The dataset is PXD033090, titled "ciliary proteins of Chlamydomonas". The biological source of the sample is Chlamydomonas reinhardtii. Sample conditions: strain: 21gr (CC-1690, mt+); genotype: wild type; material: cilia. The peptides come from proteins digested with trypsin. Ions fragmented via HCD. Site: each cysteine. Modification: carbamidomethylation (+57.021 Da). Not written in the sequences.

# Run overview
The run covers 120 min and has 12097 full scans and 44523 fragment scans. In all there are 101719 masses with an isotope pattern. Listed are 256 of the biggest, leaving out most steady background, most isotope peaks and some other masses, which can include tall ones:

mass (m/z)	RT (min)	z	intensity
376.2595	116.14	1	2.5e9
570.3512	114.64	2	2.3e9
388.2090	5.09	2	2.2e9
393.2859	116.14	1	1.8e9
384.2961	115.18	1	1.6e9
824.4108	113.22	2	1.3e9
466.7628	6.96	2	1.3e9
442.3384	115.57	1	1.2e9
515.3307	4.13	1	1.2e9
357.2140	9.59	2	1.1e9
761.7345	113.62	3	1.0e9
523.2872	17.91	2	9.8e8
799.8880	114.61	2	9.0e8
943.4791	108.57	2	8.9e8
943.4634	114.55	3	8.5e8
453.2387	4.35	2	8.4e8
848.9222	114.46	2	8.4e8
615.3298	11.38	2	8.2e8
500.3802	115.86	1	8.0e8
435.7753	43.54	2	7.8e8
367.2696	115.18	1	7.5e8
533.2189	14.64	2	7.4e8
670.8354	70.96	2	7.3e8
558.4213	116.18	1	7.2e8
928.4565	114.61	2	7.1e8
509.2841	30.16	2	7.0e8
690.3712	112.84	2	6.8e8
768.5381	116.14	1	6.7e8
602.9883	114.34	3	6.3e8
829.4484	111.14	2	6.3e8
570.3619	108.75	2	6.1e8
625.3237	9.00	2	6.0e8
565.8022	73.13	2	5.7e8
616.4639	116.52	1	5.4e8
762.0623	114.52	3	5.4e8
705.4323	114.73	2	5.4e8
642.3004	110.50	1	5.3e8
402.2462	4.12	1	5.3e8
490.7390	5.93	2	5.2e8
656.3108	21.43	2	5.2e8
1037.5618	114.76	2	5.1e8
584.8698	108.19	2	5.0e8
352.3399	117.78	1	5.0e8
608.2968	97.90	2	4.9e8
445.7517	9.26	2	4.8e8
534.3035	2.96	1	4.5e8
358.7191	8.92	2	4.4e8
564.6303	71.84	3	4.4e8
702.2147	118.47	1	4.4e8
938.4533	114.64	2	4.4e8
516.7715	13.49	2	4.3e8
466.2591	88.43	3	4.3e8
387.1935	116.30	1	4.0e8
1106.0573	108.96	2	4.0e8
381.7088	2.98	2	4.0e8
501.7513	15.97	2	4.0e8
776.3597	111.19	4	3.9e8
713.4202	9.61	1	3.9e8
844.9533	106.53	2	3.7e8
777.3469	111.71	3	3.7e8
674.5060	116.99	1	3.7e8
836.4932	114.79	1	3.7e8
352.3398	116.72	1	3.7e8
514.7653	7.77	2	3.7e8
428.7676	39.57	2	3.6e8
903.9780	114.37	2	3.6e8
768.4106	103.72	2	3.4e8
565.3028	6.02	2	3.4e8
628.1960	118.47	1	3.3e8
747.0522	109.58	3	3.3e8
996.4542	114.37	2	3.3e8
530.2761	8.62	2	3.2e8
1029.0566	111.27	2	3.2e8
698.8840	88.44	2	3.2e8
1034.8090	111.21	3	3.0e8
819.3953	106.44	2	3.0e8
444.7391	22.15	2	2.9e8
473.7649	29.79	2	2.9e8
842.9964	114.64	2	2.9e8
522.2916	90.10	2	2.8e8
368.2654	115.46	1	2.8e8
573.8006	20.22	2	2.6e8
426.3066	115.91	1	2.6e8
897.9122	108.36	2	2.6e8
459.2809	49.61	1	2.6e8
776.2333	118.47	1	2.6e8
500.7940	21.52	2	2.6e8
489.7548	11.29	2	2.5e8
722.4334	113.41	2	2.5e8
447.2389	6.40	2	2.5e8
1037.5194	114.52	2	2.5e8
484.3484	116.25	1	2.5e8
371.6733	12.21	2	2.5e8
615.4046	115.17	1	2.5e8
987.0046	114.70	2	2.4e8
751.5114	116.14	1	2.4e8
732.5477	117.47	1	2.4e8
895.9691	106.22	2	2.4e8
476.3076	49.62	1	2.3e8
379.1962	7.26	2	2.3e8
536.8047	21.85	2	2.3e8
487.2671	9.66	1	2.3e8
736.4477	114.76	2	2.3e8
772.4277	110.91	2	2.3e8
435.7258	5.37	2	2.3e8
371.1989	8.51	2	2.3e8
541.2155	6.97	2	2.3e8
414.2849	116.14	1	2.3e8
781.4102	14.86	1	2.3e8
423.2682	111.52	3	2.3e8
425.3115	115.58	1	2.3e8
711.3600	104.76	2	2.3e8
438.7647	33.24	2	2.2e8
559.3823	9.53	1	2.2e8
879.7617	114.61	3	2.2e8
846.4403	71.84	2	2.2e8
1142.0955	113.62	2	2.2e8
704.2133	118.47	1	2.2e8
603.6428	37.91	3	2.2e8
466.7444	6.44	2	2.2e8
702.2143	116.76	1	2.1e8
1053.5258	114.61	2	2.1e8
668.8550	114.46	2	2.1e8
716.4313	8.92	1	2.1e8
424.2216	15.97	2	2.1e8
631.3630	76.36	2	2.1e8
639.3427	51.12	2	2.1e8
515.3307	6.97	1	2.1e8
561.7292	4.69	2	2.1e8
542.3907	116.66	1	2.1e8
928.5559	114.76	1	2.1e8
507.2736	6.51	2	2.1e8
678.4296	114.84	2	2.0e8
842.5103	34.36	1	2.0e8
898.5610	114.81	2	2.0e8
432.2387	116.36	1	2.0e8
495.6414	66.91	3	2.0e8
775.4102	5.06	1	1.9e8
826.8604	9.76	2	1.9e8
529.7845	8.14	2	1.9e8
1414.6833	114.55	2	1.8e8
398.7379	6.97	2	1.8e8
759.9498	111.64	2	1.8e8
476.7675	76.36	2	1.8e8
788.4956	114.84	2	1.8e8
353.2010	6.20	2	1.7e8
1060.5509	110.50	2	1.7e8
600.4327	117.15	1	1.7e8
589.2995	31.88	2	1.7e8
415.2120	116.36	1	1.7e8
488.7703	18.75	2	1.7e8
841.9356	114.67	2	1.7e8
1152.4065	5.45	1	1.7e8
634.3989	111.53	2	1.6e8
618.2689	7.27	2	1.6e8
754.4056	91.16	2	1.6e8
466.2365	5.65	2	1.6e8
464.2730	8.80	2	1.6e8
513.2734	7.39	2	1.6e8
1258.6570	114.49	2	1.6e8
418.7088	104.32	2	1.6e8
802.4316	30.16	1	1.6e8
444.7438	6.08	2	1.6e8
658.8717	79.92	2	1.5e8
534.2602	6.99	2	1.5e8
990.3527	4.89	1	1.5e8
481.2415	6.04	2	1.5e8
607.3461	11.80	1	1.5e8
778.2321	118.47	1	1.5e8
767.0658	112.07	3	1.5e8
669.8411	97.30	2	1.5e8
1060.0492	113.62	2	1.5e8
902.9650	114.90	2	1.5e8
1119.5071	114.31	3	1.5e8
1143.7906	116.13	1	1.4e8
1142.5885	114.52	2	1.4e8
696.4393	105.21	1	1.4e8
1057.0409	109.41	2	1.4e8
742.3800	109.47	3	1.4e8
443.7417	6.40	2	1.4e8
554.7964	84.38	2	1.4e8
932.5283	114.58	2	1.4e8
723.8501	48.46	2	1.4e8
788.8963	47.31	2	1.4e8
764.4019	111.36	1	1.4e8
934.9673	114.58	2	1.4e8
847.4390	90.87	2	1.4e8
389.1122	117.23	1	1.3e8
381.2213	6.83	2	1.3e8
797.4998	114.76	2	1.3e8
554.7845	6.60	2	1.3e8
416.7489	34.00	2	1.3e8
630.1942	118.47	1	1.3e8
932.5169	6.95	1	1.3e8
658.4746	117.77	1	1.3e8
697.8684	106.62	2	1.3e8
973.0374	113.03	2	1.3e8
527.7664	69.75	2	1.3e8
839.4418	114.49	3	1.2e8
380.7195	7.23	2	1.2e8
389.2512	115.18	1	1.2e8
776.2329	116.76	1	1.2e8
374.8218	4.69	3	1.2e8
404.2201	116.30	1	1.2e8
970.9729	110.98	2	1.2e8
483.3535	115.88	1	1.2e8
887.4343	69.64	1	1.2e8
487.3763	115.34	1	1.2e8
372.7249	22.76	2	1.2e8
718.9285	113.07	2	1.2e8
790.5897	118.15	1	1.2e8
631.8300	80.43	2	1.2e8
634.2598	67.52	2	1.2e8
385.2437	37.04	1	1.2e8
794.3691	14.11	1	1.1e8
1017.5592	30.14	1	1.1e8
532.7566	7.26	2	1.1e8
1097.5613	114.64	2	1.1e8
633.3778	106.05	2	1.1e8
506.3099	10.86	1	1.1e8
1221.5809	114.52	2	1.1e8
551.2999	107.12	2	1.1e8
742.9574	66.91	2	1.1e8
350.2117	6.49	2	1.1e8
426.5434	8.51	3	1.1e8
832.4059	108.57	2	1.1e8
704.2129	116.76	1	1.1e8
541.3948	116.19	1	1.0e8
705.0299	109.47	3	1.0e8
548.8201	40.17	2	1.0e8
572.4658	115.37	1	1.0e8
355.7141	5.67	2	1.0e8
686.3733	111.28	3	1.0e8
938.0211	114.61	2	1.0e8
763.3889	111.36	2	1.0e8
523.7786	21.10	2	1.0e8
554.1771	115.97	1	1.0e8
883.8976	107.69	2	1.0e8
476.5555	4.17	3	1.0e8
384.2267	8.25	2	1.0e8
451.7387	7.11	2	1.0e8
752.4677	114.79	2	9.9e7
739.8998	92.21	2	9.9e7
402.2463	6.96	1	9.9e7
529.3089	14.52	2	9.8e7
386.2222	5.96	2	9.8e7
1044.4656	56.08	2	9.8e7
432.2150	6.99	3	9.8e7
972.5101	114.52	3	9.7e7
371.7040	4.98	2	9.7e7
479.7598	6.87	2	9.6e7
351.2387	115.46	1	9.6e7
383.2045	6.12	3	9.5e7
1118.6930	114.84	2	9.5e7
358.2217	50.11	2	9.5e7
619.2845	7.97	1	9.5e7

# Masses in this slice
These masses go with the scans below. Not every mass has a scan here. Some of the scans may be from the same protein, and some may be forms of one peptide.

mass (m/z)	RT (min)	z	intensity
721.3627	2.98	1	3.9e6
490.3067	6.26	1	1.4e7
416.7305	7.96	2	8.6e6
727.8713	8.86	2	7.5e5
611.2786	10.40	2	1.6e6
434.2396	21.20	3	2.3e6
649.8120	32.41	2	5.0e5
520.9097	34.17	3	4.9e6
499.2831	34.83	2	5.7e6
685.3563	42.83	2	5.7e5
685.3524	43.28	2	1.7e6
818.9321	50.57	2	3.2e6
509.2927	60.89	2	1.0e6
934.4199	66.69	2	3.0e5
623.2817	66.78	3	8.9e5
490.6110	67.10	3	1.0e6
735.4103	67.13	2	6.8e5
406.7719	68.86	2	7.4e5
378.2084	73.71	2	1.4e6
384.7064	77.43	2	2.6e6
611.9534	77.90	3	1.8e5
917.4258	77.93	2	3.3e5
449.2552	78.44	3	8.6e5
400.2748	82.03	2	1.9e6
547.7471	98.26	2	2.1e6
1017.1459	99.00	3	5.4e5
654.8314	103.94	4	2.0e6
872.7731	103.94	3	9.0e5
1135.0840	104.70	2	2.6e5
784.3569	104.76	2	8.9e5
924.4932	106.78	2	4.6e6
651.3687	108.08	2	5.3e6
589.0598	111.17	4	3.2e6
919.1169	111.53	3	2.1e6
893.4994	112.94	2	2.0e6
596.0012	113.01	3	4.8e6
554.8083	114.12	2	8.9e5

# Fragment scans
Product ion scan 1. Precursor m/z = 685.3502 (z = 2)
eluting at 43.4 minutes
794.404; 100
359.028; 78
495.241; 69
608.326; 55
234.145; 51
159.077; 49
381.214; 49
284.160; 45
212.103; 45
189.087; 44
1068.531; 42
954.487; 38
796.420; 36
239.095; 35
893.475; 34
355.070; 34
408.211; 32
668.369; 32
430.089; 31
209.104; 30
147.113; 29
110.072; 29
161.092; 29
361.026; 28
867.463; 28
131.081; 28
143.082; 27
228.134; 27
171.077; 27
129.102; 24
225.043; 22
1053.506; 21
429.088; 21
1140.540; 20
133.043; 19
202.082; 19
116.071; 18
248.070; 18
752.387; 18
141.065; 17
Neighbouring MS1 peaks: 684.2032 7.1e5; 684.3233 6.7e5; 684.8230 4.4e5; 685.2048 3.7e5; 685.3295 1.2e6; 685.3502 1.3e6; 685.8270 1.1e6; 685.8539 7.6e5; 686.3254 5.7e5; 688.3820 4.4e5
Sequence: STLNSAQSTVFSK (prob. 0.99)
Explained peaks: y1 (147.113), y2 (234.145), y3 (381.214), y7 (796.420), y8 (867.463), y9 (954.487), y10 (1068.531), b2 (189.087), y1-18 (129.102), b2-18 (171.077), b3-18 (284.160), a2 (161.092)
Likely co-fragmented peptide: ASASCVWLSSSSK (2+), giving b2 (159.077), y4 (408.211), y5 (495.241), y6 (608.326), y7 (794.404), y8 (893.475), y9 (1053.506), y10 (1140.540)

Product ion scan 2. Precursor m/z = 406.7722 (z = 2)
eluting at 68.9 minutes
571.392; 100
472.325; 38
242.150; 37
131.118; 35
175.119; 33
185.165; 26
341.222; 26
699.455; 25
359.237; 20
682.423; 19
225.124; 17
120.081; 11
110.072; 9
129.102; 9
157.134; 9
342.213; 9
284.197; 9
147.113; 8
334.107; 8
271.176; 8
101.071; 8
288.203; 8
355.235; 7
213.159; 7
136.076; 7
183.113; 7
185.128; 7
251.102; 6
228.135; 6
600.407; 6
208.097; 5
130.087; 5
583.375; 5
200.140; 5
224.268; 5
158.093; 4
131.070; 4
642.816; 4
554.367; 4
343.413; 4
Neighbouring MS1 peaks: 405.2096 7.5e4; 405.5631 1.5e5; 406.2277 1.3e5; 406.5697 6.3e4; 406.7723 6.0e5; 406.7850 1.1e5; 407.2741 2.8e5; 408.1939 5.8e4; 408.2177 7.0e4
Sequence: IQVLALR (prob. 0.99)
Explained peaks: y1 (175.119), y2 (288.203), y3 (359.237), y4 (472.325), y5 (571.392), y6 (699.455), b2 (242.150), b3 (341.222), y1-17 (158.093), y2-17 (271.176), y3-17 (342.213), y5-17 (554.367), y6-17 (682.423), b2-17 (225.124), int. LA-28 (157.134), int. LA (185.128), int. VL-28 (185.165), int. QV-28 (200.140), int. VL (213.159), int. QV (228.135), int. VLA (284.197), imm Q (101.071)

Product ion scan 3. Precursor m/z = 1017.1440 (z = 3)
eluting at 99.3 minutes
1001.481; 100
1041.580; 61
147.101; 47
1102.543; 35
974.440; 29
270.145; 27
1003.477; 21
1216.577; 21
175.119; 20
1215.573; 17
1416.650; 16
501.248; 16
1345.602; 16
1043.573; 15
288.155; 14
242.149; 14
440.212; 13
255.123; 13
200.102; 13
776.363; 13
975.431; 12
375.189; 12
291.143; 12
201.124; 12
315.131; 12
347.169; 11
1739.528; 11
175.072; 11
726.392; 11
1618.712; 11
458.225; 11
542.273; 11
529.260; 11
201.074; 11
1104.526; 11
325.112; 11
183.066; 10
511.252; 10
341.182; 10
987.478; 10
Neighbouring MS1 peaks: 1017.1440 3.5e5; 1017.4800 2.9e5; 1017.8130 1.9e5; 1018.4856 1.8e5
Sequence: SSLSTAQLQADPTMTTANETPGAAYETHR (prob. 0.90)
Explained peaks: y1 (175.119), y4 (542.273), y6 (776.363), y9 (1001.481), y9^2+ (501.248), y12 (1345.602), y13 (1416.650), y18^2+ (974.440), b2 (175.072), b3 (288.155), b4 (375.189), b11 (1102.543), b3-18 (270.145), b5-18 (458.225), b6-18 (529.260), int. AQ (200.102), int. SL (201.124), int. QL (242.149), int. QAD (315.131)

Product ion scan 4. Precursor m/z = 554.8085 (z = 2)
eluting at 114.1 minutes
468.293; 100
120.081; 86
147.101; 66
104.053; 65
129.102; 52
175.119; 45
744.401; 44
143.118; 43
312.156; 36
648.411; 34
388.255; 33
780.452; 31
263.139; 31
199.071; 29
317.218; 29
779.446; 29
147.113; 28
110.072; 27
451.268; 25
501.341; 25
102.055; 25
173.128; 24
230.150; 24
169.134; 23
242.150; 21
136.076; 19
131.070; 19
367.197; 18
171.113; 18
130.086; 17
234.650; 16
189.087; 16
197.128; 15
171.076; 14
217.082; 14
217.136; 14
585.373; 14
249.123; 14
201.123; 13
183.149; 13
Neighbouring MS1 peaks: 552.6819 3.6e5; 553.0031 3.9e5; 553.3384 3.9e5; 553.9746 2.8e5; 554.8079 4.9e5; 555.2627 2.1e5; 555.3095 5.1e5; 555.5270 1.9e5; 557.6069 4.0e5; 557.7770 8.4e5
Sequence: ESIMFLAGIK (prob. 0.99)
Explained peaks: y1 (147.113), y3 (317.218), y4 (388.255), y5 (501.341), y6 (648.411), y7 (779.446), b2 (217.082), y1-18 (129.102), y1-17 (130.086), b2-18 (199.071), b3-18 (312.156), a1 (102.055), a2 (189.087), int. LAG (242.150), imm M (104.053), imm F (120.081)

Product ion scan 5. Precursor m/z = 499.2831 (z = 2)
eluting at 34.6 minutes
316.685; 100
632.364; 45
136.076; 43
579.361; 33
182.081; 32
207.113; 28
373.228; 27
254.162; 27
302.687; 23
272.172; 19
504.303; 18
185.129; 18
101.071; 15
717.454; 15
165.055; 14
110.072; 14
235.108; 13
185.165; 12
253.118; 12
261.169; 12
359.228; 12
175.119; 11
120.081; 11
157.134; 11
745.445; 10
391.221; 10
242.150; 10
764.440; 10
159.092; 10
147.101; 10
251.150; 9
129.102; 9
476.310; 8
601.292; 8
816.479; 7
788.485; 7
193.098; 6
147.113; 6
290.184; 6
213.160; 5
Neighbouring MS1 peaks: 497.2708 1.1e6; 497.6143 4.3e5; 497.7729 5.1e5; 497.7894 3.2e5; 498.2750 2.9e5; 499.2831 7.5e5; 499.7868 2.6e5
Sequence: RPHLQLAY (prob. 0.99)
Explained peaks: y1 (182.081), y2 (253.118), b2 (254.162), b3 (391.221), b4 (504.303), b5 (632.364), b5^2+ (316.685), b6 (745.445), b6^2+ (373.228), b7 (816.479), y2-18 (235.108), a4 (476.310), a6 (717.454), a7 (788.485), int. LA-28 (157.134), int. LA (185.129), int. LQ (242.150), int. HL (251.150), imm Q (101.071), imm H (110.072), imm Y (136.076)

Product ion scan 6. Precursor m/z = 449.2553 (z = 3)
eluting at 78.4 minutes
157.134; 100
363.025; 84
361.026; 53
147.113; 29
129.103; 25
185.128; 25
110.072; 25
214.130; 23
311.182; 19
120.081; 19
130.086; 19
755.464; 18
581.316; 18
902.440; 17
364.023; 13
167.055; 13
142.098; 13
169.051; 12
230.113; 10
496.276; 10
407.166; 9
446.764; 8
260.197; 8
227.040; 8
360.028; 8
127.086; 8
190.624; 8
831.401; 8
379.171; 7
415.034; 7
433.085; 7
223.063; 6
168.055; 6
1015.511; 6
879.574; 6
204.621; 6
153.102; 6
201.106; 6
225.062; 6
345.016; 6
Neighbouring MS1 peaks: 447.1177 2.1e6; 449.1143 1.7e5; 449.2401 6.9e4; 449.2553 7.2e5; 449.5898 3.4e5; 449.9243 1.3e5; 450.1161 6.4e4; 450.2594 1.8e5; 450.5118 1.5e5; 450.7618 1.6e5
Sequence: ALGPDHPDVLAIK (prob. 0.99)
Explained peaks: y1 (147.113), y2 (260.197), y7 (755.464), y8^2+ (446.764), y11^2+ (581.316), b2 (185.128), b9 (902.440), b10 (1015.511), y1-18 (129.103), y1-17 (130.086), a2 (157.134), int. GPDH (407.166), int. PDVLA (496.276), imm H (110.072)

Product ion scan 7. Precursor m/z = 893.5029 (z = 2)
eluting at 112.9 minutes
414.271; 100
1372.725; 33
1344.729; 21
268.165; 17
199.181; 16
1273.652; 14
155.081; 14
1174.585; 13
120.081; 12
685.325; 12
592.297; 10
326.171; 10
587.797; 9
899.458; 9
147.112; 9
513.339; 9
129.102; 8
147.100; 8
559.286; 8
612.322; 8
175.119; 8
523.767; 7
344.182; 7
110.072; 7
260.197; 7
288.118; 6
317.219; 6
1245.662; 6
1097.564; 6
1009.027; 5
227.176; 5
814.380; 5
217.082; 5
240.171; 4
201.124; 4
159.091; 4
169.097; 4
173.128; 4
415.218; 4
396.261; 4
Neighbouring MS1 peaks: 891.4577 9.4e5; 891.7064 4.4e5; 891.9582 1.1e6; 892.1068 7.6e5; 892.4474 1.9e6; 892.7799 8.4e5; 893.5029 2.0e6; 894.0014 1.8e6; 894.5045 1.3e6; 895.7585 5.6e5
Sequence: RPSSAADTIFAGVVPGLK (prob. 0.99)
Explained peaks: y1 (147.112), y2 (260.197), y3 (317.219), y4 (414.271), y5 (513.339), b7 (685.325), b9 (899.458), b10^2+ (523.767), b11^2+ (559.286), b12 (1174.585), b12^2+ (587.797), b13 (1273.652), b14 (1372.725), y1-18 (129.102), y4-18 (396.261), a13 (1245.662), a14 (1344.729), int. PG (155.081), int. DT (217.082), int. PGL (268.165), int. ADT (288.118), imm F (120.081)

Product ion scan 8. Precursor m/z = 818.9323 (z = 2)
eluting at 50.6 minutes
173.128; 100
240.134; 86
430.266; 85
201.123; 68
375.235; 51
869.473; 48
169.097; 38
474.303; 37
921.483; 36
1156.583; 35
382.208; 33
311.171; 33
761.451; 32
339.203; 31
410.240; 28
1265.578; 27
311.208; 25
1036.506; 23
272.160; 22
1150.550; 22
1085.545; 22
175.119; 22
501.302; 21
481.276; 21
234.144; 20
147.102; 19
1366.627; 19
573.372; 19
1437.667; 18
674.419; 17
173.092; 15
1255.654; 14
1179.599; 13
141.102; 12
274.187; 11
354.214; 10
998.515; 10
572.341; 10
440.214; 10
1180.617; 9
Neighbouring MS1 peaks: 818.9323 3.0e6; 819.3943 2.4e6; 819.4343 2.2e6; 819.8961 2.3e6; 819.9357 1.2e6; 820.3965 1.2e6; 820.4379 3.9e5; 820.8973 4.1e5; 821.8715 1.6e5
Sequence: AAPAAVASEPEAAAPVSK (prob. 0.98)
Explained peaks: y2 (234.144), y4 (430.266), y5 (501.302), y6 (572.341), y9 (869.473), y10 (998.515), y11 (1085.545), y12 (1156.583), y13 (1255.654), b3 (240.134), b4 (311.171), b5 (382.208), b6 (481.276), a5 (354.214), int. PAAV (339.203), int. PAAVA (410.240), int. PEAAA (440.214)

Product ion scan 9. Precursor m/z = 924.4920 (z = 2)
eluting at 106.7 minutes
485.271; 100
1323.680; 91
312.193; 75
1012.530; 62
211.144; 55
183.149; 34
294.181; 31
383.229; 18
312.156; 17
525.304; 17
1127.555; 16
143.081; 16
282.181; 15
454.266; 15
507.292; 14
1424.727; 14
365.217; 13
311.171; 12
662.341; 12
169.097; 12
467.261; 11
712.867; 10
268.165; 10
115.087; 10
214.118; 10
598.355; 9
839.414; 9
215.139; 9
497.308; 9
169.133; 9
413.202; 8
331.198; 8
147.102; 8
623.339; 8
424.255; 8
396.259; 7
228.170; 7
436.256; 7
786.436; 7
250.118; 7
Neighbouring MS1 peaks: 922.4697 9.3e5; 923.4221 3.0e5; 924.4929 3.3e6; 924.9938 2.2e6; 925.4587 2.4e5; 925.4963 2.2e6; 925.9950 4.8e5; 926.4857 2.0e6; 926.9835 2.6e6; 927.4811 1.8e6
Sequence: AAAPLTPVDPESTLPGPSK (prob. 0.99)
Explained peaks: y3 (331.198), y5 (485.271), y6 (598.355), y8 (786.436), y10 (1012.530), y11 (1127.555), y13 (1323.680), y13^2+ (662.341), y14 (1424.727), y14^2+ (712.867), b2 (143.081), b3 (214.118), b4 (311.171), b5 (424.255), b6 (525.304), y5-18 (467.261), b6-18 (507.292), a2 (115.087), a5 (396.259), a6 (497.308), int. AP (169.097), int. PL-28 (183.149), int. PL (211.144), int. LT (215.139), int. LPG (268.165), int. APL (282.181), int. PLT-18 (294.181), int. PVD (312.156), int. PLT (312.193), int. LPGP (365.217), int. APLT (383.229), int. TPVD (413.202), int. PLTPVD (623.339)

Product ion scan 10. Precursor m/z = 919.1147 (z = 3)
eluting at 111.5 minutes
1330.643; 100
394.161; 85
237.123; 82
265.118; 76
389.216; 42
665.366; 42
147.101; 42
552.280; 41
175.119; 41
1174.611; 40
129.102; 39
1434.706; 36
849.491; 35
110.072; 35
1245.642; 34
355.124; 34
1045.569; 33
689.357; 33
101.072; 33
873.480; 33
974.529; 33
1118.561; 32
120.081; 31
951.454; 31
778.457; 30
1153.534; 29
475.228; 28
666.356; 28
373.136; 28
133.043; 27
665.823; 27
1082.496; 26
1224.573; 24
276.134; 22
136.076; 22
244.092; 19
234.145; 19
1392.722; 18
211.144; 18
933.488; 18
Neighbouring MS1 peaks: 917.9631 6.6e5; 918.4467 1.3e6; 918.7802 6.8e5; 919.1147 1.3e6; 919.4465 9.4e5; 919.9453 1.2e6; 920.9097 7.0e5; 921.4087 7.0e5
Sequence: EDQLGPAHPDVAEACSNLAILYNQK selected as M+2 (prob. 0.90)
Explained peaks: y3 (389.216), y4 (552.280), y5 (665.366), y6 (778.457), y7 (849.491), b3 (373.136), y1-18 (129.102), y12-17^2+ (689.357), b3-18 (355.124), imm Q (101.072), imm H (110.072), imm C(cam) (133.043), imm Y (136.076)

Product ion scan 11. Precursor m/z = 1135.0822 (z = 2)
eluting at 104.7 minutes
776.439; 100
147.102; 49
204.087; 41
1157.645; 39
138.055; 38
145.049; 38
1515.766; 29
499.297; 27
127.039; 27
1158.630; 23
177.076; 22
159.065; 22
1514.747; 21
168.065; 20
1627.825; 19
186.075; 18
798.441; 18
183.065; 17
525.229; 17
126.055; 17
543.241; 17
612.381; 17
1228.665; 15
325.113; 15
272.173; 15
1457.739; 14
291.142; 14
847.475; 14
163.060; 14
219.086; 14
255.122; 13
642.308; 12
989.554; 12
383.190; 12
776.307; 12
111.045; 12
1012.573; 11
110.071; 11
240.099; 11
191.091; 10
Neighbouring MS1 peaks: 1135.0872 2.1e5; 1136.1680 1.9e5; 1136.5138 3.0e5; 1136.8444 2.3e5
Sequence: EQVDAVLGGGDAPAAAAPPPAAAPR (prob. 0.90)
Explained peaks: y2 (272.173), y8 (776.439), y9 (847.475), y11 (989.554), y13 (1157.645), y14 (1228.665), y17 (1457.739), y18 (1514.747), y19 (1627.825), b5 (543.241), b6 (642.308), b2-18 (240.099), b5-18 (525.229)

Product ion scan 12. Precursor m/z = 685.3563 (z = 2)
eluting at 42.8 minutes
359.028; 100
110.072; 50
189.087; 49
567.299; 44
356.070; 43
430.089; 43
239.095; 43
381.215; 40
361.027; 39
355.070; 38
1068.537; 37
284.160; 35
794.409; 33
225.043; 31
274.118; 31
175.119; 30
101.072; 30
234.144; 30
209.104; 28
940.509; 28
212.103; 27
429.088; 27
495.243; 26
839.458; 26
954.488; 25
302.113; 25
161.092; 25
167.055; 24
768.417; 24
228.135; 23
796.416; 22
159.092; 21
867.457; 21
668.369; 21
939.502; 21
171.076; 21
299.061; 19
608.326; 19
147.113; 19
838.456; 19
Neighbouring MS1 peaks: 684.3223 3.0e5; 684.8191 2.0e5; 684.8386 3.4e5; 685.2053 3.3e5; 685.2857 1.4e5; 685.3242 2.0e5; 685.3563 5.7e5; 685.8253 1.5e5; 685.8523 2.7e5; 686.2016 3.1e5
Same precursor as scan 1. Shared peaks include scan 1's b2, y1, y2, y3, y7, y8, y9 and y10.
Sequence: STLNSAQSTVFSK (prob. 0.99)
Explained peaks: y1 (147.113), y2 (234.144), y3 (381.215), y6 (668.369), y7 (796.416), y8 (867.457), y9 (954.488), y10 (1068.537), b2 (189.087), b2-18 (171.076), b3-18 (284.160), a2 (161.092), imm Q (101.072)

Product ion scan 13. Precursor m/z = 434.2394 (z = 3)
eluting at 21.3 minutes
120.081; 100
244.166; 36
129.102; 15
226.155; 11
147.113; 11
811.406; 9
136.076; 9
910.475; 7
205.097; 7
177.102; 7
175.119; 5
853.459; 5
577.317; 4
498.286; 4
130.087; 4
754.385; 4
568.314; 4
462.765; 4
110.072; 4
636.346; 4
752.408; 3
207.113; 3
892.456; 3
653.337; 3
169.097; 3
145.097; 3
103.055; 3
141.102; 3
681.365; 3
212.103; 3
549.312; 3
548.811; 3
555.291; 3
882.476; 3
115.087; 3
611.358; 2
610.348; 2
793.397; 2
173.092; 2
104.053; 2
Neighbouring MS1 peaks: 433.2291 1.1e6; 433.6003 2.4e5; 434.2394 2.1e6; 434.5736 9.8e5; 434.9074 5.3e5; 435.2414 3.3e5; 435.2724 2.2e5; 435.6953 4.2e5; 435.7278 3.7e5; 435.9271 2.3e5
Sequence: FGTAAQRPEVPK (prob. 0.99)
Explained peaks: y1 (147.113), y2 (244.166), y8^2+ (462.765), y9^2+ (498.286), y10^2+ (548.811), y11^2+ (577.317), b2 (205.097), y1-18 (129.102), y1-17 (130.087), y2-18 (226.155), y11-18^2+ (568.314), a2 (177.102), int. TA-28 (145.097), int. TA (173.092), imm F (120.081), y10^2+ isotope (549.312)

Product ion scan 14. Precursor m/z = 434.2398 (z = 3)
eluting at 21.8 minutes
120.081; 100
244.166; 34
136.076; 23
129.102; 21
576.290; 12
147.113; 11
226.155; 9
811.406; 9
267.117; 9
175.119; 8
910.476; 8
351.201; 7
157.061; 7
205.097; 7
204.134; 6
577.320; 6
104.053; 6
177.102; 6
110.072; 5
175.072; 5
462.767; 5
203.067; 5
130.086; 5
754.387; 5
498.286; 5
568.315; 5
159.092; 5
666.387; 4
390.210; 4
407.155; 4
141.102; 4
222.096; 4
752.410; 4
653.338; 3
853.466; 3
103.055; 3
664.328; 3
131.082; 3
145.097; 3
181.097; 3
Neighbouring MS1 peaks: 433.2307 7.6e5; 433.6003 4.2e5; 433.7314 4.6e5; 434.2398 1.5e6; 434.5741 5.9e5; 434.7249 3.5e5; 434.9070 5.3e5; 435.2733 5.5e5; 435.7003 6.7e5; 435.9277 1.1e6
Same precursor as scan 13. Recurring here: that scan's b2, y1, y2, y8^2+, y9^2+ and y11^2+.
Sequence: FGTAAQRPEVPK (prob. 0.99)
Explained peaks: y1 (147.113), y2 (244.166), y8^2+ (462.767), y9^2+ (498.286), y11^2+ (577.320), b2 (205.097), y1-18 (129.102), y1-17 (130.086), y2-18 (226.155), y11-18^2+ (568.315), a2 (177.102), imm F (120.081)

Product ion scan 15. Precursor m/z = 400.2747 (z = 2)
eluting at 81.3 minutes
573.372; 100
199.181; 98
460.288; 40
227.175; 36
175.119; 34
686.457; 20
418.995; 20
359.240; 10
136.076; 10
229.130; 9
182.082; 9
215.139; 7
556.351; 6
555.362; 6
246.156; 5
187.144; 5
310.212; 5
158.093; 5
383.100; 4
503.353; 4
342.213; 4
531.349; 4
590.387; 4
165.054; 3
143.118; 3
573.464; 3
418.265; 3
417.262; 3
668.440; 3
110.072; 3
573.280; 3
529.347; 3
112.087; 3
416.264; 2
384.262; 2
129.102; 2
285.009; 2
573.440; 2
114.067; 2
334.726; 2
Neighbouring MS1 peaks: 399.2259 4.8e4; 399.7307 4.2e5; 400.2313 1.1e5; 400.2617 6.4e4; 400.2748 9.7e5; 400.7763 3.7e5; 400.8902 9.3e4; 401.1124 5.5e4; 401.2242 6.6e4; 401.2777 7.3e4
Sequence: LLLTLAR (prob. 0.99)
Explained peaks: y1 (175.119), y2 (246.156), y3 (359.240), y4 (460.288), y5 (573.372), y6 (686.457), b2 (227.175), y1-17 (158.093), y2-17 (229.130), y3-17 (342.213), y5-18 (555.362), y5-17 (556.351), y6-18 (668.440), y6-18^2+ (334.726), a2 (199.181), int. LT-28 (187.144), int. LT (215.139), imm R-17 (112.087)

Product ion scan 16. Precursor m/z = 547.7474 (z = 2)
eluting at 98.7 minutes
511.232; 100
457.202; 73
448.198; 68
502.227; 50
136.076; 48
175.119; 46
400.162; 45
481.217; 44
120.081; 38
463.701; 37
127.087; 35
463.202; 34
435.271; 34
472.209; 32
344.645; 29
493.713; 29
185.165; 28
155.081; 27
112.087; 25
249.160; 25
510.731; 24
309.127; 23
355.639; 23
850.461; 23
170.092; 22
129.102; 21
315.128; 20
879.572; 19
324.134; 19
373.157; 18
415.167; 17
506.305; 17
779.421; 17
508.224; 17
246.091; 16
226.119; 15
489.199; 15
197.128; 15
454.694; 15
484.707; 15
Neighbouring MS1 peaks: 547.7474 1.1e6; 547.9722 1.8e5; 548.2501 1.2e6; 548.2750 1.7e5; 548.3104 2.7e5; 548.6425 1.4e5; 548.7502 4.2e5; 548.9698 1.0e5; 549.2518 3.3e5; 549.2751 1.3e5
Sequence: not identified

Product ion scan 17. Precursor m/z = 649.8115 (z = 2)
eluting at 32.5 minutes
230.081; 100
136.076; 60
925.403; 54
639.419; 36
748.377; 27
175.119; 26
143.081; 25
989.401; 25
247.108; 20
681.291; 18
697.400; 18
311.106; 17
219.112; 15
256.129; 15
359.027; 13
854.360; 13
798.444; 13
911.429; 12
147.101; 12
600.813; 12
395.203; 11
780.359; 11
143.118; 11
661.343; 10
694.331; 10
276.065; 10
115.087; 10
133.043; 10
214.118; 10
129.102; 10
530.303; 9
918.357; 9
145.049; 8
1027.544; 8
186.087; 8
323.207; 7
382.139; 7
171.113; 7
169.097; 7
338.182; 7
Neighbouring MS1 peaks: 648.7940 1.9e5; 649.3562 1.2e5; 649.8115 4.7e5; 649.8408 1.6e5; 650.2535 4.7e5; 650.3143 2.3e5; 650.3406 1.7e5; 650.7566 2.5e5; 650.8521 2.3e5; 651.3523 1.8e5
Sequence: AAASSYSMGANIR (prob. 0.99)
Explained peaks: y1 (175.119), y5 (530.303), y6 (661.343), y7 (748.377), b2 (143.081), b3 (214.118), a2 (115.087), int. YSM (382.139), imm Y (136.076)

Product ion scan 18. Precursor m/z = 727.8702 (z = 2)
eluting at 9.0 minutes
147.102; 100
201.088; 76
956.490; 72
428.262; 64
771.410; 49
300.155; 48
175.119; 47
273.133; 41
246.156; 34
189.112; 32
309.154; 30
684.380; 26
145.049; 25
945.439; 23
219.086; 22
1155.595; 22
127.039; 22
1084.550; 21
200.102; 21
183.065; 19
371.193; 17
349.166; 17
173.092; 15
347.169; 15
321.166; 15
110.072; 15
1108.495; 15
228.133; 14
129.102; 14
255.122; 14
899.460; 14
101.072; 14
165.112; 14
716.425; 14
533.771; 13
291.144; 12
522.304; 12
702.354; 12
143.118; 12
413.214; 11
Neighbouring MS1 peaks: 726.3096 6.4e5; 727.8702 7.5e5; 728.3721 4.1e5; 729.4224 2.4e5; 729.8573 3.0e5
Sequence: AEVAQGQSGAQPGVR (prob. 0.99)
Explained peaks: y1 (175.119), y4 (428.262), y7 (684.380), y8 (771.410), y10 (956.490), y11 (1084.550), y12 (1155.595), b2 (201.088), b3 (300.155), b4 (371.193), y11-18^2+ (533.771), a2 (173.092), int. AQ (200.102), imm Q (101.072)

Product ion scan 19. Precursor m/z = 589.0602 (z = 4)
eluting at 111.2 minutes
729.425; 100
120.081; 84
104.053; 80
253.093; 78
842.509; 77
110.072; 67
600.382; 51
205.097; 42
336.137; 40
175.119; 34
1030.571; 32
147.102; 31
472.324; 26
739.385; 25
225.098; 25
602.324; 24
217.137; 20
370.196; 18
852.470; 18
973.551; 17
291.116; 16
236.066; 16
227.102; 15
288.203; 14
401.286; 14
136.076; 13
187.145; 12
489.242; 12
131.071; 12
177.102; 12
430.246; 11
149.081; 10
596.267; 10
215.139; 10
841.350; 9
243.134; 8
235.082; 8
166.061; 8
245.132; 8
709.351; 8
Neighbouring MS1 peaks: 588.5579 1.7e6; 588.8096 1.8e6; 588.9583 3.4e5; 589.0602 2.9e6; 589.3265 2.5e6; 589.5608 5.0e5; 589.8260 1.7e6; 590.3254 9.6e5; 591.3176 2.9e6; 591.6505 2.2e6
Sequence: DHPEVAHTLTDLAVLHLEQGR selected as M+2 (prob. 0.90)
Explained peaks: y1 (175.119), y4 (489.242), y5 (602.324), y6 (739.385), y6^2+ (370.196), y7 (852.470), b2 (253.093), b2-18 (235.082), a2 (225.098), imm H (110.072)

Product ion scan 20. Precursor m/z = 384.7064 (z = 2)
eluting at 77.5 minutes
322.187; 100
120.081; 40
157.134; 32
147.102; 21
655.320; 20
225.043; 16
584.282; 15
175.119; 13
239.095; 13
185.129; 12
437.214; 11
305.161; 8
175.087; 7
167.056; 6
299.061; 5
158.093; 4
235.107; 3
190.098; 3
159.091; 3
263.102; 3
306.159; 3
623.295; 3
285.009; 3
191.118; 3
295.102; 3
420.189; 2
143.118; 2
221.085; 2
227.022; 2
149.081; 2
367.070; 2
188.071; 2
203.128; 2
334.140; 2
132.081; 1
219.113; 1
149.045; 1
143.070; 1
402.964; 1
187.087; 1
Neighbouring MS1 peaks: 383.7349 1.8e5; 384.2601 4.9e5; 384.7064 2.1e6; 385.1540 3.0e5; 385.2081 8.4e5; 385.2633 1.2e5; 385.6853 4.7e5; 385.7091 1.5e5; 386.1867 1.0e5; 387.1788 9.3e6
Sequence: no confident match

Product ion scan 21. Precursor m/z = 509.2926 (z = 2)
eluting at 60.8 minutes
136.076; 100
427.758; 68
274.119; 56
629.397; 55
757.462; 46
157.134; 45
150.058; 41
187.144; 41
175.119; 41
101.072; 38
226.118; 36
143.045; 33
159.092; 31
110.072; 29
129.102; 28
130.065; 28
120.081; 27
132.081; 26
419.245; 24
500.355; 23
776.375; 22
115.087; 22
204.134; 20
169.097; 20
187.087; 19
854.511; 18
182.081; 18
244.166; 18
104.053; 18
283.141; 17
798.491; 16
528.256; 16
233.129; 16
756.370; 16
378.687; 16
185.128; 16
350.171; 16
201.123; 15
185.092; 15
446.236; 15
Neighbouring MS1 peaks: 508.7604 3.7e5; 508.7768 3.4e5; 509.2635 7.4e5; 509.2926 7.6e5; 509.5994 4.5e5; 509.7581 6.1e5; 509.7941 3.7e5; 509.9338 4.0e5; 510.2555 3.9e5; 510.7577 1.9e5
Sequence: YPQEIVLR (prob. 0.99)
Explained peaks: y1 (175.119), y4 (500.355), y5 (629.397), y6 (757.462), y7 (854.511), y7^2+ (427.758), y7-17^2+ (419.245), a2 (233.129), imm Q (101.072), imm Y (136.076)

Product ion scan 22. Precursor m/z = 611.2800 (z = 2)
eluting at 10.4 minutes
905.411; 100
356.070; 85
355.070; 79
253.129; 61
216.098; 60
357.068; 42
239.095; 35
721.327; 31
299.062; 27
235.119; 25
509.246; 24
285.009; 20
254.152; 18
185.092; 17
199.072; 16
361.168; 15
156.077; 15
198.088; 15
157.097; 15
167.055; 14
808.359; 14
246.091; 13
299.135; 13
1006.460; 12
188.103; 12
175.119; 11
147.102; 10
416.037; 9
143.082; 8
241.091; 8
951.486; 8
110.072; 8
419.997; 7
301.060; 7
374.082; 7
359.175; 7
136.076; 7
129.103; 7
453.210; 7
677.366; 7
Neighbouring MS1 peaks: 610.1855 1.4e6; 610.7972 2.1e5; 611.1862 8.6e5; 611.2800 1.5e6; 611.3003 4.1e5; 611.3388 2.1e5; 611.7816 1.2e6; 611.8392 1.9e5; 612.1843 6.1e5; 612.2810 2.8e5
Sequence: NTTPSPDNYGR (prob. 0.99)
Explained peaks: y1 (175.119), y4 (509.246), y6 (721.327), y6^2+ (361.168), y7 (808.359), y8 (905.411), y8^2+ (453.210), y9 (1006.460), b2 (216.098), b2-18 (198.088), b2-17 (199.072), b3-18 (299.135), a2 (188.103), imm Y (136.076)

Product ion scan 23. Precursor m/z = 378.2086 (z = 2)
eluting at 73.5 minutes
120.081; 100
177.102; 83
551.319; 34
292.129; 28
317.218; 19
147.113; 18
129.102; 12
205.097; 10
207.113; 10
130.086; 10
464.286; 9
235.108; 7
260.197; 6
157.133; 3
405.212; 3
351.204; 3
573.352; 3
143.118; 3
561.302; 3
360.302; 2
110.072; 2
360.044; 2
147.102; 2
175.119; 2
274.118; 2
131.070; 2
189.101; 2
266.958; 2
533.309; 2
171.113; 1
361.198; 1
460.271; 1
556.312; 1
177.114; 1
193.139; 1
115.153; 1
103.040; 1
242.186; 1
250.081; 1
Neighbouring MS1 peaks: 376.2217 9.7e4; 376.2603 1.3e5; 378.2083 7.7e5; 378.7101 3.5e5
Sequence: GFSFGLK (prob. 0.99)
Explained peaks: y1 (147.113), y2 (260.197), y3 (317.218), y4 (464.286), y5 (551.319), b2 (205.097), b3 (292.129), y1-18 (129.102), y1-17 (130.086), y2-18 (242.186), y5-18 (533.309), b3-18 (274.118), a2 (177.102), int. GL-28 (143.118), int. GL (171.113), int. FS-28 (207.113), int. FS (235.108), int. SFGL (405.212), imm F (120.081)

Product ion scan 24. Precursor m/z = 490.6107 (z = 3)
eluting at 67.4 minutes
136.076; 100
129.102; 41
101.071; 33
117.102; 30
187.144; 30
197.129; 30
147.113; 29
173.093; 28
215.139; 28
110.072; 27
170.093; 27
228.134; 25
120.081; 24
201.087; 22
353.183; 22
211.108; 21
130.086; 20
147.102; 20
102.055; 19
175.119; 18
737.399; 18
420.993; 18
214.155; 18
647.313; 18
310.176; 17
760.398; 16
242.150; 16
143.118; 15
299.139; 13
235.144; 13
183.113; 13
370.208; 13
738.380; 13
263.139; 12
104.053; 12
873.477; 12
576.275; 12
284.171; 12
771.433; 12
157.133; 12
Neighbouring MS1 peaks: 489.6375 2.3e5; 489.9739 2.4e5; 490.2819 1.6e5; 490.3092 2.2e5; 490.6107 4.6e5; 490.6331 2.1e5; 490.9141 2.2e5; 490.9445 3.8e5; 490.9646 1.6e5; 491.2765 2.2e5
Sequence: VQQIQILAHEYK (prob. 0.99)
Explained peaks: y1 (147.113), y2 (310.176), y4 (576.275), y5 (647.313), y6 (760.398), y7 (873.477), b2 (228.134), y1-18 (129.102), y1-17 (130.086), b2-17 (211.108), int. QQI (370.208), imm Q (101.071), imm E (102.055), imm H (110.072), imm Y (136.076)

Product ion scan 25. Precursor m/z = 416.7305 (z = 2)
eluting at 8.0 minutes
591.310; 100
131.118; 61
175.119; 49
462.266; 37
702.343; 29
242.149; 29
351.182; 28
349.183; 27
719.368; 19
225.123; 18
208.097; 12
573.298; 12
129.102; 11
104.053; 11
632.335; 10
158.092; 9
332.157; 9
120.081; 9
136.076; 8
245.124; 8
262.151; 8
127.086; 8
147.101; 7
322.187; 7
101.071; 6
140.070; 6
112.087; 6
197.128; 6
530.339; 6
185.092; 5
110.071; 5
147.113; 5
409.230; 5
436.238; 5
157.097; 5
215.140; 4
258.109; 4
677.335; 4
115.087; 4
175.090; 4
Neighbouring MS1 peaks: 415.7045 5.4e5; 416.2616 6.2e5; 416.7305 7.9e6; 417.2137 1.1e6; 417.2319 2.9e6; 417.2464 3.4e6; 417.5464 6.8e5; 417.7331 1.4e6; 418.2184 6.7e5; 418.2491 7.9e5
Sequence: LQELSSR (prob. 0.99)
Explained peaks: y1 (175.119), y2 (262.151), y3 (349.183), y4 (462.266), y5 (591.310), y6 (719.368), b2 (242.149), y1-17 (158.092), y2-17 (245.124), y3-17 (332.157), y5-18 (573.298), y6-17 (702.343), y6-18^2+ (351.182), b2-17 (225.123), int. QE (258.109), imm Q (101.071), imm R-17 (112.087)

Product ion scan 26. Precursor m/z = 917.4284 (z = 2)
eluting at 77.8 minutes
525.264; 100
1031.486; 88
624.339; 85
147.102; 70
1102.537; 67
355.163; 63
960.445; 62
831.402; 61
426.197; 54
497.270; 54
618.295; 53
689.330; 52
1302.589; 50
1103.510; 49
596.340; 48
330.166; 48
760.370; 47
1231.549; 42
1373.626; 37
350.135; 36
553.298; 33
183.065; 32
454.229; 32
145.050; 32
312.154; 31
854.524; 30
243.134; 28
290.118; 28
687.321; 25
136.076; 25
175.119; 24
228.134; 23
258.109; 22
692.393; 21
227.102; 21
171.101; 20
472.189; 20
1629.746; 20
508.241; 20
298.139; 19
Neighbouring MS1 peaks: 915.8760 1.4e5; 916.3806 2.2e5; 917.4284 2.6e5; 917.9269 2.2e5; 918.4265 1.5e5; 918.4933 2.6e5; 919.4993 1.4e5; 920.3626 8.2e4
Sequence: LESMAAEAAEAAAGGGGGTGR (prob. 0.99)
Explained peaks: y1 (175.119), y8 (618.295), y9 (689.330), y10 (760.370), y11 (831.402), y12 (960.445), y13 (1031.486), y14 (1102.537), y15 (1231.549), y16 (1302.589), y17 (1373.626), y17^2+ (687.321), b2 (243.134), b3 (330.166), b3-18 (312.154), int. SMA (290.118)

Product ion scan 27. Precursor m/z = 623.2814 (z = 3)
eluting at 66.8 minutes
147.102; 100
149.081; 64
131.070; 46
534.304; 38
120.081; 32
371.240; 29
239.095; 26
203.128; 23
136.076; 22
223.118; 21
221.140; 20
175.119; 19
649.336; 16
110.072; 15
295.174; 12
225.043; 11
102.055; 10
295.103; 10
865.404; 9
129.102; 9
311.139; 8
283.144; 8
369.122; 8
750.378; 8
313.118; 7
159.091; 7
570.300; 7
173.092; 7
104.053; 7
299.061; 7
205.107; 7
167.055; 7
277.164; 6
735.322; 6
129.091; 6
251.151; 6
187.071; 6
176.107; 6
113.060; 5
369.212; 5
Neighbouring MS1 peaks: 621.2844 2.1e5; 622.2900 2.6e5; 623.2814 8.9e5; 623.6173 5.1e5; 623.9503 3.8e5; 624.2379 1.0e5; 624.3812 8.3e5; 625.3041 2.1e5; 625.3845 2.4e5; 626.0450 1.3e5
Sequence: FTIHACSGEDTDYPVR (prob. 0.90)
Explained peaks: y1 (175.119), y3 (371.240), y4 (534.304), y5 (649.336), y6 (750.378), y7 (865.404), b5 (570.300), imm E (102.055), imm H (110.072), imm F (120.081), imm Y (136.076)

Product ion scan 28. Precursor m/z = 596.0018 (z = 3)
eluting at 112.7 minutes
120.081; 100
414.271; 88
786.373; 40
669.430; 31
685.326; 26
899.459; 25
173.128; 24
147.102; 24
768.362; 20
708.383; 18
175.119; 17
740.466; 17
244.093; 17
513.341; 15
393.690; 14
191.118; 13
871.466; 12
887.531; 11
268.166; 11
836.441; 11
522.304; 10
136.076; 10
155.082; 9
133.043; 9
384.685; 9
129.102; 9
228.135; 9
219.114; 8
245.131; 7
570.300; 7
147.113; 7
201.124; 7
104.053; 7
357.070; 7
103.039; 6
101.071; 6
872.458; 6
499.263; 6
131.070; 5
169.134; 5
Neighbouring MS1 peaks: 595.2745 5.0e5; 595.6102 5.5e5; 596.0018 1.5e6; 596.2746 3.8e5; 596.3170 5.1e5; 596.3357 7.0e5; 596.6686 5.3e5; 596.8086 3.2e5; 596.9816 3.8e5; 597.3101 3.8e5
Same neutral mass as scan 7, at another charge and at about the same time. Recurring here: scan 7's b7, b9, y1, y4 and y5.
Sequence: RPSSAADTIFAGVVPGLK (prob. 0.99)
Explained peaks: y1 (147.113), y4 (414.271), y5 (513.341), y7 (669.430), y8 (740.466), y9 (887.531), b5 (499.263), b6 (570.300), b7 (685.326), b8 (786.373), b8^2+ (393.690), b9 (899.459), y1-18 (129.102), b8-18 (768.362), b8-18^2+ (384.685), a9 (871.466), int. PG (155.082), int. FA-28 (191.118), int. FA (219.114), int. AGV (228.135), int. PGL (268.166), imm F (120.081)

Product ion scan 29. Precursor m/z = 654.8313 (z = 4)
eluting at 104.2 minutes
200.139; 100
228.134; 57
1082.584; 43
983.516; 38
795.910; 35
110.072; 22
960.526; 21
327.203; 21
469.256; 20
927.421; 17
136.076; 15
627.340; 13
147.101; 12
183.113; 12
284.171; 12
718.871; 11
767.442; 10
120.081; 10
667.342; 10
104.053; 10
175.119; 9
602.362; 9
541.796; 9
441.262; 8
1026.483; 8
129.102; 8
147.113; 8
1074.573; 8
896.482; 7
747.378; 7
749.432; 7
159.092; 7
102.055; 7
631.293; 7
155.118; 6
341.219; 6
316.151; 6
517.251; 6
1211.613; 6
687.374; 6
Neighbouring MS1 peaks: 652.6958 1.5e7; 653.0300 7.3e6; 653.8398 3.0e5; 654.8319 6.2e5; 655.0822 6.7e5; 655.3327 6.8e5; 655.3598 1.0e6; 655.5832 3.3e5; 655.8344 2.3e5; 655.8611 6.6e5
Sequence: TPKPNEMEVPGPGAHNPNFGALSVR (prob. 0.99)
Explained peaks: y1 (175.119), y6 (602.362), y7 (749.432), y9 (960.526), y10 (1074.573), y14^2+ (718.871), y15^2+ (747.378), y16^2+ (795.910), b3 (327.203), b6 (667.342), b8 (927.421), b9 (1026.483), int. PGPGAH (517.251), imm E (102.055), imm M (104.053), imm H (110.072), imm F (120.081)
Likely co-fragmented peptide: NIVSELEQLHK (2+), giving y1 (147.113), b2 (228.134), y2 (284.171), y6 (767.442), y7 (896.482), y8 (983.516), y9 (1082.584)

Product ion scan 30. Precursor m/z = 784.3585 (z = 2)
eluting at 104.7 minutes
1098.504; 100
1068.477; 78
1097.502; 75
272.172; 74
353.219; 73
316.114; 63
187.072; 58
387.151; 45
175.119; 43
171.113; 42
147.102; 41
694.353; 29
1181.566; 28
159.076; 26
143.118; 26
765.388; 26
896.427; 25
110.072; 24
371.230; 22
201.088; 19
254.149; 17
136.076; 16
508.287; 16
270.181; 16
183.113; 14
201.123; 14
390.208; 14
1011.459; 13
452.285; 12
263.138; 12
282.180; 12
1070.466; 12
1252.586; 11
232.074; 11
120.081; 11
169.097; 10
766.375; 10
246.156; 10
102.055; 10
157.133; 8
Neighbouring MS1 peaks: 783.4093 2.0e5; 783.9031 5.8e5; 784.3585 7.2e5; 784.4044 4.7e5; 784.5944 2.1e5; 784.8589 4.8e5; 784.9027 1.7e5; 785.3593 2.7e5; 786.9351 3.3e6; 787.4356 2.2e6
Sequence: DAEALGDMAGEYVAR (prob. 0.99)
Explained peaks: y1 (175.119), y2 (246.156), y4 (508.287), y6 (694.353), y7 (765.388), y8 (896.427), y9 (1011.459), y10 (1068.477), y11 (1181.566), b2 (187.072), b3 (316.114), b4 (387.151), a2 (159.076), int. LG-28 (143.118), int. LG (171.113), int. AE (201.088), int. YV (263.138), imm E (102.055), imm Y (136.076)

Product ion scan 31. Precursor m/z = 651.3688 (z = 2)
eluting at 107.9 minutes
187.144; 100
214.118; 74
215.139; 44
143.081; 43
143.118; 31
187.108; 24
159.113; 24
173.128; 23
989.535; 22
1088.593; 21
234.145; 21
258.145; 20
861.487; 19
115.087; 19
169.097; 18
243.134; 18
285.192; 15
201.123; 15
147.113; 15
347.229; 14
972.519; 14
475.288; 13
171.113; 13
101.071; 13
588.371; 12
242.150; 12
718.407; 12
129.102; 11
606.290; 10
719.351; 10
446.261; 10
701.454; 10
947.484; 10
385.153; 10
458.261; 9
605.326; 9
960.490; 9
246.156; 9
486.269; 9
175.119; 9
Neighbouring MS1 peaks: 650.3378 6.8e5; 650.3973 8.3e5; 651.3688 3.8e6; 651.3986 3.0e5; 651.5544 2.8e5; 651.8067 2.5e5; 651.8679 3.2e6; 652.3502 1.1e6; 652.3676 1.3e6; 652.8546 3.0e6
Sequence: AAAVQCLLQLSK (prob. 0.99)
Explained peaks: y1 (147.113), y2 (234.145), y3 (347.229), y4 (475.288), y5 (588.371), y6 (701.454), y7 (861.487), y8 (989.535), b2 (143.081), b3 (214.118), y1-18 (129.102), y4-17 (458.261), y8-17 (972.519), y8-18^2+ (486.269), a2 (115.087), int. AAV (242.150), imm Q (101.071)

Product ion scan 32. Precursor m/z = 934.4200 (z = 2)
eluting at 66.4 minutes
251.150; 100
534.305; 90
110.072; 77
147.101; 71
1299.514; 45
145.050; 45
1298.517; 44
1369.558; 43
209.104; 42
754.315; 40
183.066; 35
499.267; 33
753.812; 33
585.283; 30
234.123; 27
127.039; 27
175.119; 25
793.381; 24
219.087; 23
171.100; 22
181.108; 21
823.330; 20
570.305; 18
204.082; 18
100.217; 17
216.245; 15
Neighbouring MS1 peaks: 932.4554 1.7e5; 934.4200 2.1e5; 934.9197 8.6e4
The same neutral mass as scan 27, in a different charge state and at about the same time. The peaks in common include scan 27's b5, y1 and y4.
Sequence: FTIHACSGEDTDYPVR (prob. 0.90)
Explained peaks: y1 (175.119), y4 (534.305), y11 (1298.517), y12 (1369.558), y13^2+ (753.812), b4 (499.267), b5 (570.305), imm H (110.072), y13^2+ isotope (754.315), y11 isotope (1299.514)

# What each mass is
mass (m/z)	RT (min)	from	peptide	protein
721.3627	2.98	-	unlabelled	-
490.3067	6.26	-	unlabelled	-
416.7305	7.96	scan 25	LQELSSR	Uncharacterized protein (A8IUF4)
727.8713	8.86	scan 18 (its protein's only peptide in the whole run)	AEVAQGQSGAQPGVR	BRO1 domain-containing protein (A0A2K3E4X9) (rests on one peptide)
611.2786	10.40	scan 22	NTTPSPDNYGR	Uncharacterized protein (A0A2K3D5A7)
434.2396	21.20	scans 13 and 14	FGTAAQRPEVPK	Uncharacterized protein (A0A2K3D5A7)
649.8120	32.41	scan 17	AAASSYSMGANIR	Uncharacterized protein (A0A2K3D5A7)
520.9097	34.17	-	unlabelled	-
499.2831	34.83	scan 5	RPHLQLAY	Uncharacterized protein (A8IUF4)
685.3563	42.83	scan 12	STLNSAQSTVFSK	Uncharacterized protein (A0A2K3D5A7)
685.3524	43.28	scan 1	STLNSAQSTVFSK	Uncharacterized protein (A0A2K3D5A7)
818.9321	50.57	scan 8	AAPAAVASEPEAAAPVSK	Uncharacterized protein (A8IUF4)
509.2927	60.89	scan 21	YPQEIVLR	Centrosomal protein of 104 kDa (A0A2K3D9W0)
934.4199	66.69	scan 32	FTIHACSGEDTDYPVR	Centrosomal protein of 104 kDa (A0A2K3D9W0)
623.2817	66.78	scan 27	FTIHACSGEDTDYPVR	Centrosomal protein of 104 kDa (A0A2K3D9W0)
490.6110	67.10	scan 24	VQQIQILAHEYK	Centrosomal protein of 104 kDa (A0A2K3D9W0)
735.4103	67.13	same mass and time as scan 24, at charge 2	VQQIQILAHEYK	Centrosomal protein of 104 kDa (A0A2K3D9W0)
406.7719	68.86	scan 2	IQVLALR	Uncharacterized protein (A8IUF4)
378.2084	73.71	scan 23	GFSFGLK	Uncharacterized protein (A0A2K3D5A7)
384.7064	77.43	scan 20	unlabelled	-
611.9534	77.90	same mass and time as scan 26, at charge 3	LESMAAEAAEAAAGGGGGTGR	Uncharacterized protein (A8IUF4)
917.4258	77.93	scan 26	LESMAAEAAEAAAGGGGGTGR	Uncharacterized protein (A8IUF4)
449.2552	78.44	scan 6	ALGPDHPDVLAIK	Centrosomal protein of 104 kDa (A0A2K3D9W0)
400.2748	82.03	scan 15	LLLTLAR	Uncharacterized protein (A8IUF4)
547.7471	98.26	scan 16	unlabelled	-
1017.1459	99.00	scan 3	SSLSTAQLQADPTMTTANETPGAAYETHR	Uncharacterized protein (A0A2K3D5A7)
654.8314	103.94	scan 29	TPKPNEMEVPGPGAHNPNFGALSVR	Uncharacterized protein (A0A2K3D5A7)
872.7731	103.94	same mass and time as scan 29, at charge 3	TPKPNEMEVPGPGAHNPNFGALSVR	Uncharacterized protein (A0A2K3D5A7)
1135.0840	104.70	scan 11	EQVDAVLGGGDAPAAAAPPPAAAPR	Centrosomal protein of 104 kDa (A0A2K3D9W0)
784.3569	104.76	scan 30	DAEALGDMAGEYVAR	Centrosomal protein of 104 kDa (A0A2K3D9W0)
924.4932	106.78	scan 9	AAAPLTPVDPESTLPGPSK	Uncharacterized protein (A8IUF4)
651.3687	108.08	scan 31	AAAVQCLLQLSK	Uncharacterized protein (A8IUF4)
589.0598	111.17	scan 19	DHPEVAHTLTDLAVLHLEQGR selected as M+2	Centrosomal protein of 104 kDa (A0A2K3D9W0)
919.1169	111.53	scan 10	EDQLGPAHPDVAEACSNLAILYNQK selected as M+2	Centrosomal protein of 104 kDa (A0A2K3D9W0)
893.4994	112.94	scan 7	RPSSAADTIFAGVVPGLK	Uncharacterized protein (A8IUF4)
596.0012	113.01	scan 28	RPSSAADTIFAGVVPGLK	Uncharacterized protein (A8IUF4)
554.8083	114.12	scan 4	ESIMFLAGIK	Centrosomal protein of 104 kDa (A0A2K3D9W0)

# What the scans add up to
- Scans 1, 3, 12, 13, 14, 17, 22, 23 and 29: 7 peptides of Uncharacterized protein (CHLRE_12g538050v5, A0A2K3D5A7). These scans cover residues 101-112, 209-250, 309-346, 396-406 and 419-425 of its 542 residues.
- Scans 2, 5, 7, 8, 9, 15, 25, 26, 28 and 31: 9 peptides of Uncharacterized protein (CHLRE_14g624900v5, A8IUF4). These scans cover residues 126-146, 157-175, 222-228, 356-369, 407-424, 426-443, 497-504 and 586-597 of its 794 residues.
- Scans 4, 6, 10, 11, 19, 21, 24, 27, 30 and 32: 9 peptides of Centrosomal protein of 104 kDa (CHLRE_10g431150v5, A0A2K3D9W0). These scans cover residues 12-27, 47-54, 61-72, 454-468, 570-579, 679-703, 758-782, 806-826 and 844-856 of its 862 residues.